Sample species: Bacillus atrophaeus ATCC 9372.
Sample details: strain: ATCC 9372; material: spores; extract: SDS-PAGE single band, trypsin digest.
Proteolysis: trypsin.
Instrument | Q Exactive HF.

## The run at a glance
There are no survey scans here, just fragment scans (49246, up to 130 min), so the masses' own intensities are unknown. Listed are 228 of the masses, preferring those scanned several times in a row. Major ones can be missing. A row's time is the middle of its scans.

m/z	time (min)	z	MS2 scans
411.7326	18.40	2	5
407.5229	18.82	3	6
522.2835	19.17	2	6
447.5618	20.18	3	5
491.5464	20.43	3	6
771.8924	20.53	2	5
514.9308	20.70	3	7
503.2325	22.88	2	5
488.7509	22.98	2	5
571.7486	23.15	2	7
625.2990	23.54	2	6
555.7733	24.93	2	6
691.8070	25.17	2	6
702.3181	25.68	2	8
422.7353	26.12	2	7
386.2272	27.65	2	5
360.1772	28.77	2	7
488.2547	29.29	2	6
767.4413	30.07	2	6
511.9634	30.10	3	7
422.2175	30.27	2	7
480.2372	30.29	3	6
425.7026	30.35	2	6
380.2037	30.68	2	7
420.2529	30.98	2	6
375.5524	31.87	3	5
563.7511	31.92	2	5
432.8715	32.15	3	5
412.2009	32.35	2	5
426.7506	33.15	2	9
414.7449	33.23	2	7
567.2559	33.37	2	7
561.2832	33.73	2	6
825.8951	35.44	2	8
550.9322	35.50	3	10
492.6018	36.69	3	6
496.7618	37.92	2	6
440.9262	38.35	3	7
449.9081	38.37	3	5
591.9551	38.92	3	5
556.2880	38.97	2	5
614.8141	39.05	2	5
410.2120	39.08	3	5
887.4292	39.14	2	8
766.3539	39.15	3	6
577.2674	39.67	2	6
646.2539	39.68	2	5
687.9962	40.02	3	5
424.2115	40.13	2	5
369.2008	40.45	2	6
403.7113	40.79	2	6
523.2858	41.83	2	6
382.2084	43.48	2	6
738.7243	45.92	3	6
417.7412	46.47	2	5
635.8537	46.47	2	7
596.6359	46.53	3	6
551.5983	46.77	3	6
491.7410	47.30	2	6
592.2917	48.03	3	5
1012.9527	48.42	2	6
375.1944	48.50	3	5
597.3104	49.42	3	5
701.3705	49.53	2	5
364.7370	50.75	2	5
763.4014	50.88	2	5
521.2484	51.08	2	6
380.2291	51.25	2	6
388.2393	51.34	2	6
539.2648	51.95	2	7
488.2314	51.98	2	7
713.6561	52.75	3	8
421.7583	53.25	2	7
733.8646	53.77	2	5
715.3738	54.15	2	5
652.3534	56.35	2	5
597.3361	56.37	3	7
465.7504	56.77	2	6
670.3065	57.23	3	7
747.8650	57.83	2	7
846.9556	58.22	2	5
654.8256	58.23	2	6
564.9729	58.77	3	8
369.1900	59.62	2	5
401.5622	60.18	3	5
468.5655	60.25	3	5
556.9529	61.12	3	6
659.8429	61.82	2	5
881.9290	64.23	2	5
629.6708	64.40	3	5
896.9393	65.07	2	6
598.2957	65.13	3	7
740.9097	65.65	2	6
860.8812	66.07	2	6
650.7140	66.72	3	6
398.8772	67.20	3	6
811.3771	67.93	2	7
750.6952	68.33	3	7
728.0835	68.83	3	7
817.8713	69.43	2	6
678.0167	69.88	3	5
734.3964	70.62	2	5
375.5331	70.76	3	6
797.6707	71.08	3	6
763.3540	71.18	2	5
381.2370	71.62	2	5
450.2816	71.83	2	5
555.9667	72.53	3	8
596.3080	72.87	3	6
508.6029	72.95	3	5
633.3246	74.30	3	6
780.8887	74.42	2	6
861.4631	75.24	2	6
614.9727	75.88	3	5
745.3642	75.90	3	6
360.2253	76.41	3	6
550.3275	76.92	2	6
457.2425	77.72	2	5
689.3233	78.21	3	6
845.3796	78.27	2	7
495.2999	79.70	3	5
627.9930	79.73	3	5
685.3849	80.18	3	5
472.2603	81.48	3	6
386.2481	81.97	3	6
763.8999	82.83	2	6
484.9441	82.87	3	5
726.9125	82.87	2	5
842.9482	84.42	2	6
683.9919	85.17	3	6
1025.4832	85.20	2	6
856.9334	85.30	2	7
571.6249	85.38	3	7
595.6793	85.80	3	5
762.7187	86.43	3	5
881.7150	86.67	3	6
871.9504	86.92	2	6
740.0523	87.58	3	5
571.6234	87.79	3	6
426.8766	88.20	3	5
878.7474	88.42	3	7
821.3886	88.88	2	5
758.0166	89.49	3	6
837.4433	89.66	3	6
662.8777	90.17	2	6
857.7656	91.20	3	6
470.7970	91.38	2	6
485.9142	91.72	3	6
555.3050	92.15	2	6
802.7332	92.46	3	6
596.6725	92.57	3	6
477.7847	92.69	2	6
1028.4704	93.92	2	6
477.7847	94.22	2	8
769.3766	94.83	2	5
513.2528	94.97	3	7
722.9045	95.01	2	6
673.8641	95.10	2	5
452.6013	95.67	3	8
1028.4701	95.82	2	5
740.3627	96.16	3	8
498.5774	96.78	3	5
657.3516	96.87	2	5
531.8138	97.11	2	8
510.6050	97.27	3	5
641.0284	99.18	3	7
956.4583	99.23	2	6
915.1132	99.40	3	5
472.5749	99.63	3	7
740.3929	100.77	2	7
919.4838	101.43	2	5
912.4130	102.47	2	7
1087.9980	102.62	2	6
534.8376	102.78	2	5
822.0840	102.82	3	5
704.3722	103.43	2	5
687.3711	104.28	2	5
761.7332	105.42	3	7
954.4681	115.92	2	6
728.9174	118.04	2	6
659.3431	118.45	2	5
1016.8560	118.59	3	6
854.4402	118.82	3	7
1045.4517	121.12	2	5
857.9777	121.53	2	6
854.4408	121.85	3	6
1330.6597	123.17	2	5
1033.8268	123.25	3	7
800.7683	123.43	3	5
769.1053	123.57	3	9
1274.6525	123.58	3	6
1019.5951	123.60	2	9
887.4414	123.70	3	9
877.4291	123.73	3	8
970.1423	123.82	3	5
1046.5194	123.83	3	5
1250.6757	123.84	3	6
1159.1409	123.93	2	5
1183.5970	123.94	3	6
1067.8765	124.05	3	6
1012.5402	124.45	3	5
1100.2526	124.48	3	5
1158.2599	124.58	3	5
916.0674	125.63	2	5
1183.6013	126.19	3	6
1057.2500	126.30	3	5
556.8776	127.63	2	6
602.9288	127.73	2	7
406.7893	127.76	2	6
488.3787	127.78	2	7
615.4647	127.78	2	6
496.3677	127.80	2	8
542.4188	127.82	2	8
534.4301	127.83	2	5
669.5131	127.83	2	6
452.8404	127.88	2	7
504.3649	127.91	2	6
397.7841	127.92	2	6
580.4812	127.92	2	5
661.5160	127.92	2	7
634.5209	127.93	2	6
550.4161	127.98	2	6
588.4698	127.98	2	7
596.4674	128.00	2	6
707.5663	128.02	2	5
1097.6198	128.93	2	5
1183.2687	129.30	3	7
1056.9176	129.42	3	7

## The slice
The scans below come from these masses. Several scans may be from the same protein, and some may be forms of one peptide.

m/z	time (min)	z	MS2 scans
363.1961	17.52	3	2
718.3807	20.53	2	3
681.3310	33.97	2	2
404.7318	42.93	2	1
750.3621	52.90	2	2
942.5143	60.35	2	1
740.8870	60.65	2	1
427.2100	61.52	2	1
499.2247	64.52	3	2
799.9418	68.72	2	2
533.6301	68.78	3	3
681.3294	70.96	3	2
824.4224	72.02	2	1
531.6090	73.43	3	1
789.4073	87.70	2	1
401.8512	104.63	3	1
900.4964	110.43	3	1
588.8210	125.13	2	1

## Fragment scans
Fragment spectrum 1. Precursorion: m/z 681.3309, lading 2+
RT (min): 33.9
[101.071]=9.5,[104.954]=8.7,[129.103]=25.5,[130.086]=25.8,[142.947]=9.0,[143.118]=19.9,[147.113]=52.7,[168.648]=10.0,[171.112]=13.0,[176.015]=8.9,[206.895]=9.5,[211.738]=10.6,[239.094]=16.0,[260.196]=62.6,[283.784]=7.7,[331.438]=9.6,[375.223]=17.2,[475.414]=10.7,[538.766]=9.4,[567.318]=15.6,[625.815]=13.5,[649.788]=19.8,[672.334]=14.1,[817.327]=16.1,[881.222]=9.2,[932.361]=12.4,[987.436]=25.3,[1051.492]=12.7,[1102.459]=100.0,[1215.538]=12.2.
Peak annotations:
ion	m/z
y1 +K	147.113
y2 +L	260.196
y3 +D	375.223
y9++	538.766
b2 +AV	171.112
b9	987.436
b10 +D	1102.459
b11 +L	1215.538
y1-H2O	129.103
y1-NH3	130.086
a2	143.118
Leading candidate: AVDAERETDDLK
Confidence: 90%
Not ruled out: none
Source protein: Ribonuclease R (rnr, A0ABM5M0Y5)

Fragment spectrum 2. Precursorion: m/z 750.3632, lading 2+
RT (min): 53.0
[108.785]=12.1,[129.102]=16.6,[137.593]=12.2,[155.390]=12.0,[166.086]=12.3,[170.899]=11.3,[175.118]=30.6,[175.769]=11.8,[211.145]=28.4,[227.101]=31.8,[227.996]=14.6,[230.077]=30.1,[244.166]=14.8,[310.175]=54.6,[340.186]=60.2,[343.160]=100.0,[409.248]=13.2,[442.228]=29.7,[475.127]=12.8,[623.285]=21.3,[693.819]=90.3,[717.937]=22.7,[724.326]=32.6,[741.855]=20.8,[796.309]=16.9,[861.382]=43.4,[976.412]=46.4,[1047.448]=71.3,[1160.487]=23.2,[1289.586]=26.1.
Peak annotations:
ion	m/z
y1 +R	175.118
y5	623.285
y6 +T	724.326
y7 +H	861.382
y8 +D	976.412
y9 +A	1047.448
y11 +EI	1289.586
y12++ +P	693.819
b2 +LP	211.145
b3 +E	340.186
parent-NH3++	741.855
internal PE	227.101
Leading candidate: LPEIADHTSTMER
Confidence: 99%
Not ruled out: none
Source protein: Ribonuclease R (rnr, A0ABM5M0Y5)

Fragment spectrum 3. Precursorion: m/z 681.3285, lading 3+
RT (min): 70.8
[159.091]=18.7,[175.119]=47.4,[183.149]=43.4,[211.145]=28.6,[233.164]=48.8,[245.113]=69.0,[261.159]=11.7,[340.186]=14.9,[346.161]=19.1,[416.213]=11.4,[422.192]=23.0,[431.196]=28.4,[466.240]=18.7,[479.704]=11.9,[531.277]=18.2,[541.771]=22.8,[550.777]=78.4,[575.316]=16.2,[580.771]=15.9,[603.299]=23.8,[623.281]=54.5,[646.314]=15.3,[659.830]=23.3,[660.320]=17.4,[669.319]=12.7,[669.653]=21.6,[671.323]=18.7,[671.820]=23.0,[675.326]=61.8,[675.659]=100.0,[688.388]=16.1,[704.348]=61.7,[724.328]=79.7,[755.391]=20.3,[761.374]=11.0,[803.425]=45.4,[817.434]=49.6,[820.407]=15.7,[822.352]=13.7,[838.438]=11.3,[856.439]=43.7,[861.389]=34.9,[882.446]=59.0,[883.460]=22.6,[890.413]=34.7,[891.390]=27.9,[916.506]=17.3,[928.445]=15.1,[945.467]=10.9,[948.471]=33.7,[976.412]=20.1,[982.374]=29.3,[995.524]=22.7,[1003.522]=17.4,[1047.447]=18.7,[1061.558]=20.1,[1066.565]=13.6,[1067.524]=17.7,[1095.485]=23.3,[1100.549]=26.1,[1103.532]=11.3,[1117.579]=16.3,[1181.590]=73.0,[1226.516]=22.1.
Compared with scan 2, the neutral mass is about 542.25 Da heavier. The peaks in common include that scan's y1, y5, y6, y7, y8 and y9. Moved by the same mass: scan 2's b3 to 882.446 (b7 here).
Peak annotations:
ion	m/z
y1 +R	175.119
y5	623.281
y6 +T	724.328
y7 +H	861.389
y7++	431.196
y8 +D	976.412
y9 +A	1047.447
y10++ +I	580.771
y16++	928.445
b7	882.446
b8 +I	995.524
b9 +A	1066.565
b10 +D	1181.590
b11++ +H	659.830
y7-H2O++	422.192
y8-H2O++	479.704
parent-H2O+++	675.326
parent-NH3+++	675.659
internal LPE	340.186
W immonium	159.091
Leading candidate: WAERLPEIADHTSTMER
Confidence: 99%
Not ruled out: none
Source protein: Ribonuclease R (rnr, A0ABM5M0Y5)
Another precursor seems to contribute: MRSENFGC(+57.02)LMITHYQR, charge 3, m/z 681.65; its peaks: y3 466.240, y4 603.299, y5 704.348, y6 817.434, b7 822.352, y7 948.471, y8 1061.558, b10 1226.516

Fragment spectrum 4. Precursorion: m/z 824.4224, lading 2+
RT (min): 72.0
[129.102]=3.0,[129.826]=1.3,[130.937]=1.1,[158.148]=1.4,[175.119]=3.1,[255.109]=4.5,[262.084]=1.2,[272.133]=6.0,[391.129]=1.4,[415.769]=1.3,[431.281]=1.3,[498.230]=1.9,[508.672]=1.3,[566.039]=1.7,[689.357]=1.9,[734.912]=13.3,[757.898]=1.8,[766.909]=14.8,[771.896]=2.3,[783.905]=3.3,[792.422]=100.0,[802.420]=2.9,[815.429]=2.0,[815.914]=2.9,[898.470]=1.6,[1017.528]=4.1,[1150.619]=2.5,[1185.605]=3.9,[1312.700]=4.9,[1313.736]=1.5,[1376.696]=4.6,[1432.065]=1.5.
Peak annotations:
ion	m/z
y1 +R	175.119
y10	1150.619
y12 +PE	1376.696
y13++ +R	766.909
b2 +DR	272.133
b4 +PE	498.230
y13-CH4SO++	734.912
y13-H2O++	757.898
b2-NH3	255.109
parent-CH4SO++	792.422
parent-H2O++	815.429
parent-NH3++	815.914
Leading candidate: DRPEETVVSTVM(+15.99)LR
Confidence: 90%
Not ruled out: none
Source protein: Ribonuclease R (rnr, A0ABM5M0Y5)

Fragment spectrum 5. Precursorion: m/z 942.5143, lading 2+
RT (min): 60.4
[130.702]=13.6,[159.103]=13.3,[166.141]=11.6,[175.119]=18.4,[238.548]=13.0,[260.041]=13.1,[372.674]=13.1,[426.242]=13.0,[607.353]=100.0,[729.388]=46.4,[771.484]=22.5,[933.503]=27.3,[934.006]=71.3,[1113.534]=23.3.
Peak annotations:
ion	m/z
y1 +R	175.119
y6	771.484
y11++	607.353
y13++ +ED	729.388
b11	1113.534
parent-H2O++	933.503
parent-NH3++	934.006
Leading candidate: VLVDEDGAAKDVVIRER
Confidence: 90%
Not ruled out: none
Source protein: Ribonuclease R (rnr, A0ABM5M0Y5)

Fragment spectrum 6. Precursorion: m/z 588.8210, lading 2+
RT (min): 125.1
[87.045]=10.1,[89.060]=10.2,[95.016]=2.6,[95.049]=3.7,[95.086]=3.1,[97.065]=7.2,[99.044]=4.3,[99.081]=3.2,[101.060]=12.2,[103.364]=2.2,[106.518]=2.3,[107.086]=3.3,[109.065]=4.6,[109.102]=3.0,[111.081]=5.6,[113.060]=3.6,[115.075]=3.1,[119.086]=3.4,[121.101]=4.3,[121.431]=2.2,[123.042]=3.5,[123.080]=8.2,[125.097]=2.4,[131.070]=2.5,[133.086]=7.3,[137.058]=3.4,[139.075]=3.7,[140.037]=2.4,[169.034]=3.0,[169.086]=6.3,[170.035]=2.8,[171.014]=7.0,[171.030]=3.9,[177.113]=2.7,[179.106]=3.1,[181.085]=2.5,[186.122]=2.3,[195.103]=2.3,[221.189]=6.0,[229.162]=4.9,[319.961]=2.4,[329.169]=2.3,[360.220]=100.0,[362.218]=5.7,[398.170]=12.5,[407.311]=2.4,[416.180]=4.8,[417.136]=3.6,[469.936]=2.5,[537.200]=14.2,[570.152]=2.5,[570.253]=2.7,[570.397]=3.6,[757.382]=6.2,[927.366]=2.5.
Peak annotations: no ion series assigned
Leading candidate: no confident match

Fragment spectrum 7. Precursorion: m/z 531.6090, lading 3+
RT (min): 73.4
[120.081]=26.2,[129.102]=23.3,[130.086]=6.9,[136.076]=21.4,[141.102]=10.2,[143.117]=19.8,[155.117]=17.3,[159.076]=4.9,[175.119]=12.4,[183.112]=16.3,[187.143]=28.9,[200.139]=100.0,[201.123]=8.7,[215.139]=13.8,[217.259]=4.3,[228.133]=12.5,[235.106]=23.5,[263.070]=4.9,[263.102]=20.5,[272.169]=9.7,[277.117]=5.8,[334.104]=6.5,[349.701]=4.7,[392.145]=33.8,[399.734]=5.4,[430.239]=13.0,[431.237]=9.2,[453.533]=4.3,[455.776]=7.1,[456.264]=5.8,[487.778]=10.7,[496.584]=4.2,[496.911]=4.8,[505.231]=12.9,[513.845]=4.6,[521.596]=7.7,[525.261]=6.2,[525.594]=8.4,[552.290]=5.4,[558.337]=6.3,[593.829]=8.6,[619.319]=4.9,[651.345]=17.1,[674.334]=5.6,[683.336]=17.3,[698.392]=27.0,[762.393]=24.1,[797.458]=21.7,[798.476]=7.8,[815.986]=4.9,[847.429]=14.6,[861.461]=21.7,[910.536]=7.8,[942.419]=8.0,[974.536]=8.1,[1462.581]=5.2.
Peak annotations:
ion	m/z
y1 +R	175.119
y2 +P	272.169
y4 +GT	430.239
y5 +K	558.337
y7 +GM(+15.99)	762.393
y8 +V	861.461
y8++	431.237
y9 +I	974.536
y9++	487.778
y10++ +E	552.290
y12++ +DF	683.336
b2 +NI	228.133
y7-CH4SO	698.392
y8-CH4SO	797.458
y9-CH4SO++	455.776
y12-CH4SO++	651.345
y12-H2O++	674.334
a2	200.139
internal DFE	392.145
internal IDFE	505.231
F immonium	120.081
Leading candidate: NIDFEIVGM(+15.99)KGTPR
Confidence: 99%
Not ruled out: none
Source protein: Ribonuclease R (rnr, A0ABM5M0Y5)

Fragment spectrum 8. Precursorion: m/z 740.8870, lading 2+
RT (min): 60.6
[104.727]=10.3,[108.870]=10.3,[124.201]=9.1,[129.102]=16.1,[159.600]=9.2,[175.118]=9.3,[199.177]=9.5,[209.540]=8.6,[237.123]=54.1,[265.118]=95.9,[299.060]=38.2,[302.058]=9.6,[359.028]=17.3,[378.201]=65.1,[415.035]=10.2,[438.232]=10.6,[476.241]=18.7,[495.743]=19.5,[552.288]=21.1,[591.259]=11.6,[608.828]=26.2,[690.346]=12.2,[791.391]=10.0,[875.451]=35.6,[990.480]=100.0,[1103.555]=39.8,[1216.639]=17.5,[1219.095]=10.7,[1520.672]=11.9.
Peak annotations:
ion	m/z
y1 +R	175.118
y4 +EAT	476.241
y6 +VD	690.346
y8 +GK	875.451
y8++	438.232
y9 +N(+0.98)	990.480
y9++	495.743
y10 +I	1103.555
y10++	552.288
y11 +L	1216.639
y11++	608.828
b2 +TY	265.118
b3 +L	378.201
a2	237.123
Leading candidate: TYLIN(+0.98)GKVDEATR
Confidence: 99%
Not ruled out: none
Source protein: Ribonuclease R (rnr, A0ABM5M0Y5)

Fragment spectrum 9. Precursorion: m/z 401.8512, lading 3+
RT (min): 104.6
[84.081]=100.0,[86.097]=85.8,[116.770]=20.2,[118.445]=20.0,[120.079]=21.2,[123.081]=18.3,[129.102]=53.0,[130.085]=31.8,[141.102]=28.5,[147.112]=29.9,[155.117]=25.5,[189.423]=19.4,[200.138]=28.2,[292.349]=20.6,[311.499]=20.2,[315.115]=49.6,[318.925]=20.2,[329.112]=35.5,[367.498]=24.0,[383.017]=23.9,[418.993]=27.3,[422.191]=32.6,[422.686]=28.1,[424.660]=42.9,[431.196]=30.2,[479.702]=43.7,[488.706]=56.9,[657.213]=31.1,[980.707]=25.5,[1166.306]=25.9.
Peak annotations:
ion	m/z
y1 +K	147.112
y7++	431.196
y8++ +D	488.706
b5	657.213
y1-H2O	129.102
y1-NH3	130.085
y7-H2O++	422.191
y7-NH3++	422.686
y8-H2O++	479.702
a2	200.138
K-NH3 immonium	84.081
L/I immonium	86.097
F immonium	120.079
Leading candidate: NIDFEIVGMK + a calcium ion in place of two protons (+37.947 Da) (site open)
Confidence: 40%
Not ruled out: none
Source protein: Ribonuclease R (rnr, A0ABM5M0Y5), if the peptide is right

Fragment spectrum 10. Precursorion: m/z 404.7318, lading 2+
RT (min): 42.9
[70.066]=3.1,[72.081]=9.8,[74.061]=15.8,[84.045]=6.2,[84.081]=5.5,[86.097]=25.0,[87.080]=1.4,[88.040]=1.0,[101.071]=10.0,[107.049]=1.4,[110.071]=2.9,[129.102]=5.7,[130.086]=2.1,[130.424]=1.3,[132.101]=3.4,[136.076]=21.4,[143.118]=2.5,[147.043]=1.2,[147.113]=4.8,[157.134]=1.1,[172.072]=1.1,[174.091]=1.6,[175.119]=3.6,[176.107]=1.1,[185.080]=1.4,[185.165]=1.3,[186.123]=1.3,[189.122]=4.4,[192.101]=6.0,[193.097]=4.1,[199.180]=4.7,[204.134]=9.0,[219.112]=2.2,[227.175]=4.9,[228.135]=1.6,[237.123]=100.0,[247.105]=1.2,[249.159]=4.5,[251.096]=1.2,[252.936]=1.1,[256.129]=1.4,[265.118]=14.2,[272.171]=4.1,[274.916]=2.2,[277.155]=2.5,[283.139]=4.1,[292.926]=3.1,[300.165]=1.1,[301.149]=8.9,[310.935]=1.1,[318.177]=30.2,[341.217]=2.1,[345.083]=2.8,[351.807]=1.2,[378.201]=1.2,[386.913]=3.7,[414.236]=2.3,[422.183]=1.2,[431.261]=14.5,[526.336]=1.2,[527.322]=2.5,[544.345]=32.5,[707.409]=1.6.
Against scan 8, the neutral mass is about 672.31 Da lighter. Shared peaks include that scan's b2 and b3. Shifted by that mass: scan 8's y9 to 318.177 (y3 here).
Peak annotations:
ion	m/z
y1 +K	147.113
y2 +G	204.134
y3 +N	318.177
y4 +I	431.261
y5 +L	544.345
y6 +Y	707.409
b2 +TY	265.118
b3 +L	378.201
y1-H2O	129.102
y1-NH3	130.086
y2-H2O	186.123
y3-H2O	300.165
y3-NH3	301.149
y4-NH3	414.236
y5-NH3	527.322
b2-H2O	247.105
a1	74.061
a2	237.123
internal NG	172.072
internal LI-CO	199.180
internal LI	227.175
internal IN	228.135
internal YL-CO	249.159
internal YL	277.155
internal LIN	341.217
K-NH3 immonium	84.081
L/I immonium	86.097
Y immonium	136.076
Leading candidate: TYLINGK
Confidence: 99%
Not ruled out: none
Source protein: Ribonuclease R (rnr, A0ABM5M0Y5)

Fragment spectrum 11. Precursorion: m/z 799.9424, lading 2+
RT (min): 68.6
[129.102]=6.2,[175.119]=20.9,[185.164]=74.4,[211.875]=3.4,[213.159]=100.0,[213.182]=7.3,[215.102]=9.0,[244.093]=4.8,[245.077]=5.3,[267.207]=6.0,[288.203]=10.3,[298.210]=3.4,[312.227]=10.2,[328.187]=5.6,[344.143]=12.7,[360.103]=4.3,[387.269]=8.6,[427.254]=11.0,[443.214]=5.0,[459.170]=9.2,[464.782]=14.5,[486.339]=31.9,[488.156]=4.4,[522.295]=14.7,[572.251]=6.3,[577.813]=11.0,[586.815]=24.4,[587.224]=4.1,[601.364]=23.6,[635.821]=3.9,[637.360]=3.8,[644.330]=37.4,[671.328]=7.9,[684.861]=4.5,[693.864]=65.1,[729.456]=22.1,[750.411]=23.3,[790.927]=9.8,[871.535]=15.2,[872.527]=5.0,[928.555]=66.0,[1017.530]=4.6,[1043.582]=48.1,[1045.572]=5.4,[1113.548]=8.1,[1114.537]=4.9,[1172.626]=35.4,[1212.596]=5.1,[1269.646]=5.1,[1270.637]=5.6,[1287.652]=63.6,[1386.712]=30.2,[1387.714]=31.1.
Relative to scan 5, the neutral mass is about 285.14 Da lighter. Shared peaks include that scan's b11 and y1. Moved by the same mass, divided by the ion's charge: that scan's y6 to 486.339 (y4 here), y11++ to 464.782 (y9++ here), y13++ to 586.815 (y11++ here).
Peak annotations:
ion	m/z
y1 +R	175.119
y2 +I	288.203
y3 +V	387.269
y4 +V	486.339
y5 +D	601.364
y6 +K	729.456
y8 +AA	871.535
y9 +G	928.555
y9++	464.782
y10 +D	1043.582
y10++	522.295
y11 +E	1172.626
y11++	586.815
y12 +D	1287.652
y12++	644.330
y13 +V	1386.712
y13++	693.864
y14++ +L	750.411
b2 +VL	213.159
b3 +V	312.227
b4 +D	427.254
b6 +ED	671.328
b11	1113.548
y11-H2O++	577.813
y12-H2O	1269.646
y12-NH3++	635.821
y13-H2O++	684.861
a2	185.164
parent-H2O++	790.927
internal VD	215.102
internal DGA	244.093
internal DE	245.077
internal LVD	328.187
internal VDE	344.143
internal DED	360.103
internal VDED	459.170
y13 13C	1387.714
Leading candidate: VLVDEDGAAKDVVIR
Confidence: 99%
Not ruled out: none
Source protein: Ribonuclease R (rnr, A0ABM5M0Y5)

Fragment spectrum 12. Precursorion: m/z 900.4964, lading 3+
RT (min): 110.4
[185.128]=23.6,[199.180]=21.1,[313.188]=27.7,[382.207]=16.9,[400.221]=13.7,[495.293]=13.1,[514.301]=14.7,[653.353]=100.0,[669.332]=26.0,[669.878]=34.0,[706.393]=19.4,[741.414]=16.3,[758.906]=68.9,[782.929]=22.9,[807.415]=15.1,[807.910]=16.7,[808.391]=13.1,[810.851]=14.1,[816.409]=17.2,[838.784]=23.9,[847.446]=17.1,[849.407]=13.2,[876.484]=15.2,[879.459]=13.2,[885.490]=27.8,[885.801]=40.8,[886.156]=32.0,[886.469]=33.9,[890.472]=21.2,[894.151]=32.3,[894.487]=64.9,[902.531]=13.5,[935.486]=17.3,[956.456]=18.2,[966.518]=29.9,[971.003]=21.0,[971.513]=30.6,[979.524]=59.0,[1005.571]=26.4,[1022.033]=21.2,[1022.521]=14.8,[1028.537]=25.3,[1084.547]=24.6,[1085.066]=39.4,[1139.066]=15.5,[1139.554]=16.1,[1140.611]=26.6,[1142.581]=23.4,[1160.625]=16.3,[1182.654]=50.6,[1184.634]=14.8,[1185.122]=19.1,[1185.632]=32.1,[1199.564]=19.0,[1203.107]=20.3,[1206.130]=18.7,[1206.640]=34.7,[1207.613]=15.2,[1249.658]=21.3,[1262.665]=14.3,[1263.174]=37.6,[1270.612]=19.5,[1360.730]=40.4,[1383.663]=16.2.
Peak annotations:
ion	m/z
y6	706.393
y9 +TVV	1005.571
y12 +PEE	1360.730
y13++ +R	758.906
y14++ +D	816.409
y15++ +R	894.487
y17++ +AV	979.524
y22+++	838.784
b2 +AL	185.128
b3 +Q	313.188
b4 +S	400.221
b7 +ILD	741.414
b11	1182.654
b12++ +R	669.878
b14++ +PE	782.929
b15++ +E	847.446
b21++	1140.611
b22++ +M	1206.130
b23++ +L	1262.665
y14-H2O++	807.415
y14-NH3++	807.910
y16-NH3++	935.486
y17-NH3++	971.003
y18-NH3++	1028.537
y19-NH3++	1085.066
y21-H2O++	1184.634
y21-NH3++	1185.122
b4-H2O	382.207
b5-H2O	495.293
parent-H2O+++	894.151
y17-NH3++ 13C	971.513
y21-NH3++ 13C	1185.632
b22++ 13C	1206.640
b23++ 13C	1263.174
Leading candidate: ALQSILDAVRDRPEETVVSTVMLR with an M+1 precursor
Confidence: 90%
Not ruled out: none
Source protein: Ribonuclease R (rnr, A0ABM5M0Y5)

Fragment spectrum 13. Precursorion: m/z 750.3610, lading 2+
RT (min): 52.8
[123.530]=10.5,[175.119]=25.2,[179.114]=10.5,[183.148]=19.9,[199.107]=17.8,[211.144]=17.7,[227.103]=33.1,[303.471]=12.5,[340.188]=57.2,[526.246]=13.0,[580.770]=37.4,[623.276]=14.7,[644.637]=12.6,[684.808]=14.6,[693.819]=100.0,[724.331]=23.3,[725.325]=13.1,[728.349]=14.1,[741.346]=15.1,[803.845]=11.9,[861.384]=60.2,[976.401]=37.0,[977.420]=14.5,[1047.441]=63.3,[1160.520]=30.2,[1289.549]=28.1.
The same precursor as scan 2 and at about the same time. Recurring here: scan 2's b3, y1, y5, y6, y7, y8, y9 and y12++.
Peak annotations:
ion	m/z
y1 +R	175.119
y5	623.276
y6 +T	724.331
y7 +H	861.384
y8 +D	976.401
y9 +A	1047.441
y10 +I	1160.520
y10++	580.770
y12++ +PE	693.819
b2 +LP	211.144
b3 +E	340.188
y12-H2O++	684.808
a2	183.148
parent-H2O++	741.346
internal PE-CO	199.107
internal PE	227.103
internal PEIAD	526.246
Leading candidate: LPEIADHTSTMER
Confidence: 99%
Not ruled out: none
Source protein: Ribonuclease R (rnr, A0ABM5M0Y5)

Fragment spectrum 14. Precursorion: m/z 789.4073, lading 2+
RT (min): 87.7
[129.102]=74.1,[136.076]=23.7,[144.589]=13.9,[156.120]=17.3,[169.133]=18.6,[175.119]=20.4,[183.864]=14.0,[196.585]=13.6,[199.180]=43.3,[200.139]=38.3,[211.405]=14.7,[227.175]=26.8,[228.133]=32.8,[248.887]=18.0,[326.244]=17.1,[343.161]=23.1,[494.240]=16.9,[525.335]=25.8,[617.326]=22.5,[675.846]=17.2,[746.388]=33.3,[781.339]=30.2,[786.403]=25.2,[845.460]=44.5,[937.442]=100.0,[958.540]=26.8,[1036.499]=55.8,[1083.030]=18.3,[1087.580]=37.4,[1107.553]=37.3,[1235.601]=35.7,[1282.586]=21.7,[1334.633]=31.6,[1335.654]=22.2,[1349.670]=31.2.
Peak annotations:
ion	m/z
y1 +R	175.119
y7	746.388
y8 +V	845.460
y9 +I	958.540
y10 +E	1087.580
y12 +DF	1349.670
b2 +NI	228.133
b3 +D	343.161
a2	200.139
Leading candidate: NIDFEIVGMKGTPR with an M+1 precursor
Confidence: 90%
Not ruled out: none
Source protein: Ribonuclease R (rnr, A0ABM5M0Y5)

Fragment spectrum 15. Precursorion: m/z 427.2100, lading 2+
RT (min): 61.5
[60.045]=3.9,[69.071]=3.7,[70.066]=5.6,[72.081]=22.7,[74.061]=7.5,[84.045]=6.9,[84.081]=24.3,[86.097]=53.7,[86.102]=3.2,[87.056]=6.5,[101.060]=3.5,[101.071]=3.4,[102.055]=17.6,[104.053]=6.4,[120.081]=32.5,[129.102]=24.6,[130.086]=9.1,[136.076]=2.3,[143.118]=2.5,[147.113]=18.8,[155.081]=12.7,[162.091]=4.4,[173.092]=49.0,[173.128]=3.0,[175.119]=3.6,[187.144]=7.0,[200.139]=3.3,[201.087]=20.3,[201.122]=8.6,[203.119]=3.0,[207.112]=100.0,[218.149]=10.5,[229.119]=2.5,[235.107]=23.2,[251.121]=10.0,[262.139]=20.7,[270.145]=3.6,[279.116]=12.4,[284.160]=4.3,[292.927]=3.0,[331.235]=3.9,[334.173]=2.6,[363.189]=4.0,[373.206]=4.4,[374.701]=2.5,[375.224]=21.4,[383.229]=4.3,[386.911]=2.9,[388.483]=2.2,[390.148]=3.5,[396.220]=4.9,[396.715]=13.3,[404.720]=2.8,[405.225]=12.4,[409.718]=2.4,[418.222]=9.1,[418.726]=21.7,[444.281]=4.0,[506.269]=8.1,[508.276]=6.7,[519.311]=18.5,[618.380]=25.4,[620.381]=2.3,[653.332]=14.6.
Peak annotations:
ion	m/z
y1 +K	147.113
y2 +D	262.139
y3 +L	375.224
y5 +FM	653.332
b2 +AE	201.087
y1-H2O	129.102
y1-NH3	130.086
a2	173.092
E-H2O immonium	84.045
K-NH3 immonium	84.081
L/I immonium	86.097
E immonium	102.055
M immonium	104.053
F immonium	120.081
Leading candidate: AEFMLDK
Confidence: 99%
Not ruled out: none
Source protein: Ribonuclease R (rnr, A0ABM5M0Y5)

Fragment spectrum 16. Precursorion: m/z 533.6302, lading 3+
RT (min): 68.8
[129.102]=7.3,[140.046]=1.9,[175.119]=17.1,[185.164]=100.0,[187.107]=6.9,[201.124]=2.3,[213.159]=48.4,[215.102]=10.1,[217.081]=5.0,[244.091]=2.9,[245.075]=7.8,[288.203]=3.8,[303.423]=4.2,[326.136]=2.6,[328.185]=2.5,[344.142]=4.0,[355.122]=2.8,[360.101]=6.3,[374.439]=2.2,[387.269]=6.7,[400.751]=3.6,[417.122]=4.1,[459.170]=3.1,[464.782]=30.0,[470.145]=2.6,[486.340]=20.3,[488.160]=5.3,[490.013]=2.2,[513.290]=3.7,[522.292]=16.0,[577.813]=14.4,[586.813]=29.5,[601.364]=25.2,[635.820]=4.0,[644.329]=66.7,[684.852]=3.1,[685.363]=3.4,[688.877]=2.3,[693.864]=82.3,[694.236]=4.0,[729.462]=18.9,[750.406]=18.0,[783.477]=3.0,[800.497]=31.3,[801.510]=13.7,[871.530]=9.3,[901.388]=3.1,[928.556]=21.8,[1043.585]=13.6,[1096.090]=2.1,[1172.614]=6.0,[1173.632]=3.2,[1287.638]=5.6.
The same neutral mass as scan 11, at another charge and at about the same time. The peaks in common include that scan's y10, y10++, y11, y11++, y12, y12++, y13++ and y14++.
Peak annotations:
ion	m/z
y1 +R	175.119
y2 +I	288.203
y3 +V	387.269
y4 +V	486.340
y5 +D	601.364
y6 +K	729.462
y7 +A	800.497
y7++	400.751
y8 +A	871.530
y9 +G	928.556
y9++	464.782
y10 +D	1043.585
y10++	522.292
y11 +E	1172.614
y11++	586.813
y12 +D	1287.638
y12++	644.329
y13++ +V	693.864
y14++ +L	750.406
b2 +VL	213.159
y7-NH3	783.477
y10-H2O++	513.290
y11-H2O++	577.813
y12-NH3++	635.820
y13-H2O++	684.852
a2	185.164
internal VD-CO	187.107
internal VD	215.102
internal DE-CO	217.081
internal DGA	244.091
internal DE	245.075
internal VDE-H2O	326.136
internal LVD	328.185
internal VDE	344.142
internal DED	360.101
internal DEDG	417.122
internal VDED	459.170
Leading candidate: VLVDEDGAAKDVVIR
Confidence: 99%
Not ruled out: none
Source protein: Ribonuclease R (rnr, A0ABM5M0Y5)

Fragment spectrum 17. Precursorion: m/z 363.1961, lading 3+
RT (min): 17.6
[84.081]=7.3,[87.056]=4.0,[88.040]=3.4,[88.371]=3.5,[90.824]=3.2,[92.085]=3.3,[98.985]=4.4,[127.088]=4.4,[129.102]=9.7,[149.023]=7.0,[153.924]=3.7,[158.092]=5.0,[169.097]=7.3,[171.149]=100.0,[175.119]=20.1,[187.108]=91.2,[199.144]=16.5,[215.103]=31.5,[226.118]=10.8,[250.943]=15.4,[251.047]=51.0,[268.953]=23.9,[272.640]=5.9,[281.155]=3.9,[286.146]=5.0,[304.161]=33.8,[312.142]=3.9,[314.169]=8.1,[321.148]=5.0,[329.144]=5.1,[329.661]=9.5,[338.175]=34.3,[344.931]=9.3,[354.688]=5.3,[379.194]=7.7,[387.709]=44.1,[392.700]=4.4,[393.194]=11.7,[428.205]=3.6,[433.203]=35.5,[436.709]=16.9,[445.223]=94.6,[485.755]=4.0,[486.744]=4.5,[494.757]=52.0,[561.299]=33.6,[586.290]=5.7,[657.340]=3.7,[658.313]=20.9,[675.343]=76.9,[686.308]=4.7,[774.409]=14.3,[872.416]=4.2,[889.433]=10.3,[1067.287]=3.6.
Peak annotations:
ion	m/z
y1 +R	175.119
y2 +E	304.161
y3 +E	433.203
y4 +K	561.299
y4++	281.155
y5 +N	675.343
y5++	338.175
y6 +V	774.409
y6++	387.709
y7 +D	889.433
y7++	445.223
y8++ +V	494.757
b2 +VV	199.144
b3 +D	314.169
y1-NH3	158.092
y4-NH3++	272.640
y5-NH3	658.313
y5-NH3++	329.661
y6-NH3++	379.194
y7-NH3	872.416
y7-NH3++	436.709
y8-H2O++	485.755
a2	171.149
internal VD-CO	187.108
internal VD	215.103
internal DVN	329.144
K-NH3 immonium	84.081
N immonium	87.056
D immonium	88.040
Leading candidate: VVDVNKEER
Confidence: 99%
Not ruled out: none
Source protein: Ribonuclease R (rnr, A0ABM5M0Y5)

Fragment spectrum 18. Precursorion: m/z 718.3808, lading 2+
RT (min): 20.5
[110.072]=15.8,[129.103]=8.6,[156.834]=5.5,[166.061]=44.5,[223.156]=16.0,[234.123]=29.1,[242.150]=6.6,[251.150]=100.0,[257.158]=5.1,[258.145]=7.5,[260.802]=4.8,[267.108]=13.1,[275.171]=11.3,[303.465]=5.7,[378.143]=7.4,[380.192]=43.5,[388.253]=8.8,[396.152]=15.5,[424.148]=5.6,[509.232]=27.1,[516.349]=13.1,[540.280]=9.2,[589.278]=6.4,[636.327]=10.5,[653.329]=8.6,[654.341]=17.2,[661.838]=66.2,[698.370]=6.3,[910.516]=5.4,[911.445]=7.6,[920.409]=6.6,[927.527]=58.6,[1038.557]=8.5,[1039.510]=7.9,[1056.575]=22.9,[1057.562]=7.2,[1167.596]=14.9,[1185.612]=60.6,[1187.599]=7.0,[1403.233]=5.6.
Peak annotations:
ion	m/z
y2 +QK	275.171
y3 +L	388.253
y4 +K	516.349
y8	927.527
y9 +E	1056.575
y10 +E	1185.612
y11++ +H	661.838
b2 +IH	251.150
b3 +E	380.192
b4 +E	509.232
b8	920.409
y1-H2O	129.103
y2-H2O	257.158
y2-NH3	258.145
y9-H2O	1038.557
y10-H2O	1167.596
y11-NH3++	653.329
b11-H2O++	636.327
a2	223.156
internal LQ	242.150
internal HE	267.108
internal HEE-H2O	378.143
internal HEE	396.152
internal PNAEK	540.280
H immonium	110.072
Leading candidate: IHEEPNAEKLQK
Confidence: 99%
Not ruled out: none
Source protein: Ribonuclease R (rnr, A0ABM5M0Y5)

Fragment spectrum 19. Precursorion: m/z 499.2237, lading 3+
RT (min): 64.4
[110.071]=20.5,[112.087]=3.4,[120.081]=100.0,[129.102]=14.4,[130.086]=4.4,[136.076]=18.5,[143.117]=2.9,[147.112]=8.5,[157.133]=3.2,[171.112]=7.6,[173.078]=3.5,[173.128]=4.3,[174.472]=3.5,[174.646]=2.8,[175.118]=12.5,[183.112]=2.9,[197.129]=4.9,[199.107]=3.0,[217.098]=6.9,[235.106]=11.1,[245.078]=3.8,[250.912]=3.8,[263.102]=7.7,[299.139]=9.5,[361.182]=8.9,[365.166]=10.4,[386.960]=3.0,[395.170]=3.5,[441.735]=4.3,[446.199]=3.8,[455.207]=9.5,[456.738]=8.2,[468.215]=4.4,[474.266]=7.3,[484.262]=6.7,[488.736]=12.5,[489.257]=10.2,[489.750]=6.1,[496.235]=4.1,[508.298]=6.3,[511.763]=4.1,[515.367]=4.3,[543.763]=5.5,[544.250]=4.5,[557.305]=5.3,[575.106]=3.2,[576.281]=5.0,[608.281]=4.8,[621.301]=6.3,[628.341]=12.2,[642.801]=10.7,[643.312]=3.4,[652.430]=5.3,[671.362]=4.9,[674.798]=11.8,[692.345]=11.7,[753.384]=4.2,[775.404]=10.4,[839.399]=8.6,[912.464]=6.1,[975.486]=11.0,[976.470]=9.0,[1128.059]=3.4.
Peak annotations:
ion	m/z
y1 +R	175.118
y3 +GE	361.182
y4 +I	474.266
y5 +M(+15.99)	621.301
y7 +FA	839.399
y8 +H	976.470
y8++	488.736
y11++ +DEQ	674.798
b2 +FD	263.102
y5-CH4SO	557.305
y6-CH4SO	628.341
y7-CH4SO	775.404
y8-CH4SO	912.464
y8-CH4SO++	456.738
y9-H2O++	543.763
y9-NH3++	544.250
y10-H2O++	608.281
y11-CH4SO++	642.801
a2	235.106
internal IG-CO	143.117
internal IG	171.112
internal DE	245.078
H immonium	110.071
R-NH3 immonium	112.087
F immonium	120.081
Leading candidate: FDEQHFAM(+15.99)IGER
Confidence: 99%
Not ruled out: none
Source protein: Ribonuclease R (rnr, A0ABM5M0Y5)

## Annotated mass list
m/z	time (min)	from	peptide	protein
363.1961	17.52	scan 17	VVDVNKEER	rnr
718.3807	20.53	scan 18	IHEEPNAEKLQK	rnr
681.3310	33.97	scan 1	AVDAERETDDLK	rnr
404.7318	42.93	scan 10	TYLINGK	rnr
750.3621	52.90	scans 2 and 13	LPEIADHTSTMER	rnr
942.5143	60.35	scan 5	VLVDEDGAAKDVVIRER	rnr
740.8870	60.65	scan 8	TYLIN(+0.98)GKVDEATR	rnr
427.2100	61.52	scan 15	AEFMLDK	rnr
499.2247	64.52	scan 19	FDEQHFAM(+15.99)IGER	rnr
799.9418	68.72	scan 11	VLVDEDGAAKDVVIR	rnr
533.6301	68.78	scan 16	VLVDEDGAAKDVVIR	rnr
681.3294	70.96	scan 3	WAERLPEIADHTSTMER	rnr
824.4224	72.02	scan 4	DRPEETVVSTVM(+15.99)LR	rnr
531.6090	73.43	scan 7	NIDFEIVGM(+15.99)KGTPR	rnr
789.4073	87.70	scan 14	NIDFEIVGMKGTPR with an M+1 precursor	rnr
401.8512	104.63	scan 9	NIDFEIVGMK plus a calcium ion in place of two protons (+37.947 Da), site not determined (only a guess)	rnr, if the peptide is right
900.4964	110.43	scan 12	ALQSILDAVRDRPEETVVSTVMLR with an M+1 precursor	rnr
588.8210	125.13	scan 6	unassigned	-

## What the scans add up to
- Scans 1, 2, 3, 4, 5, 7, 8, 10, 11, 12, 13, 14, 15, 16, 17, 18 and 19: 14 peptides of Ribonuclease R (rnr, A0ABM5M0Y5). These scans cover residues 425-441, 474-485, 508-531, 574-586, 589-605, 607-618, 620-626, 667-678 and 693-715 of its 779 residues. Scan 9 may belong here too.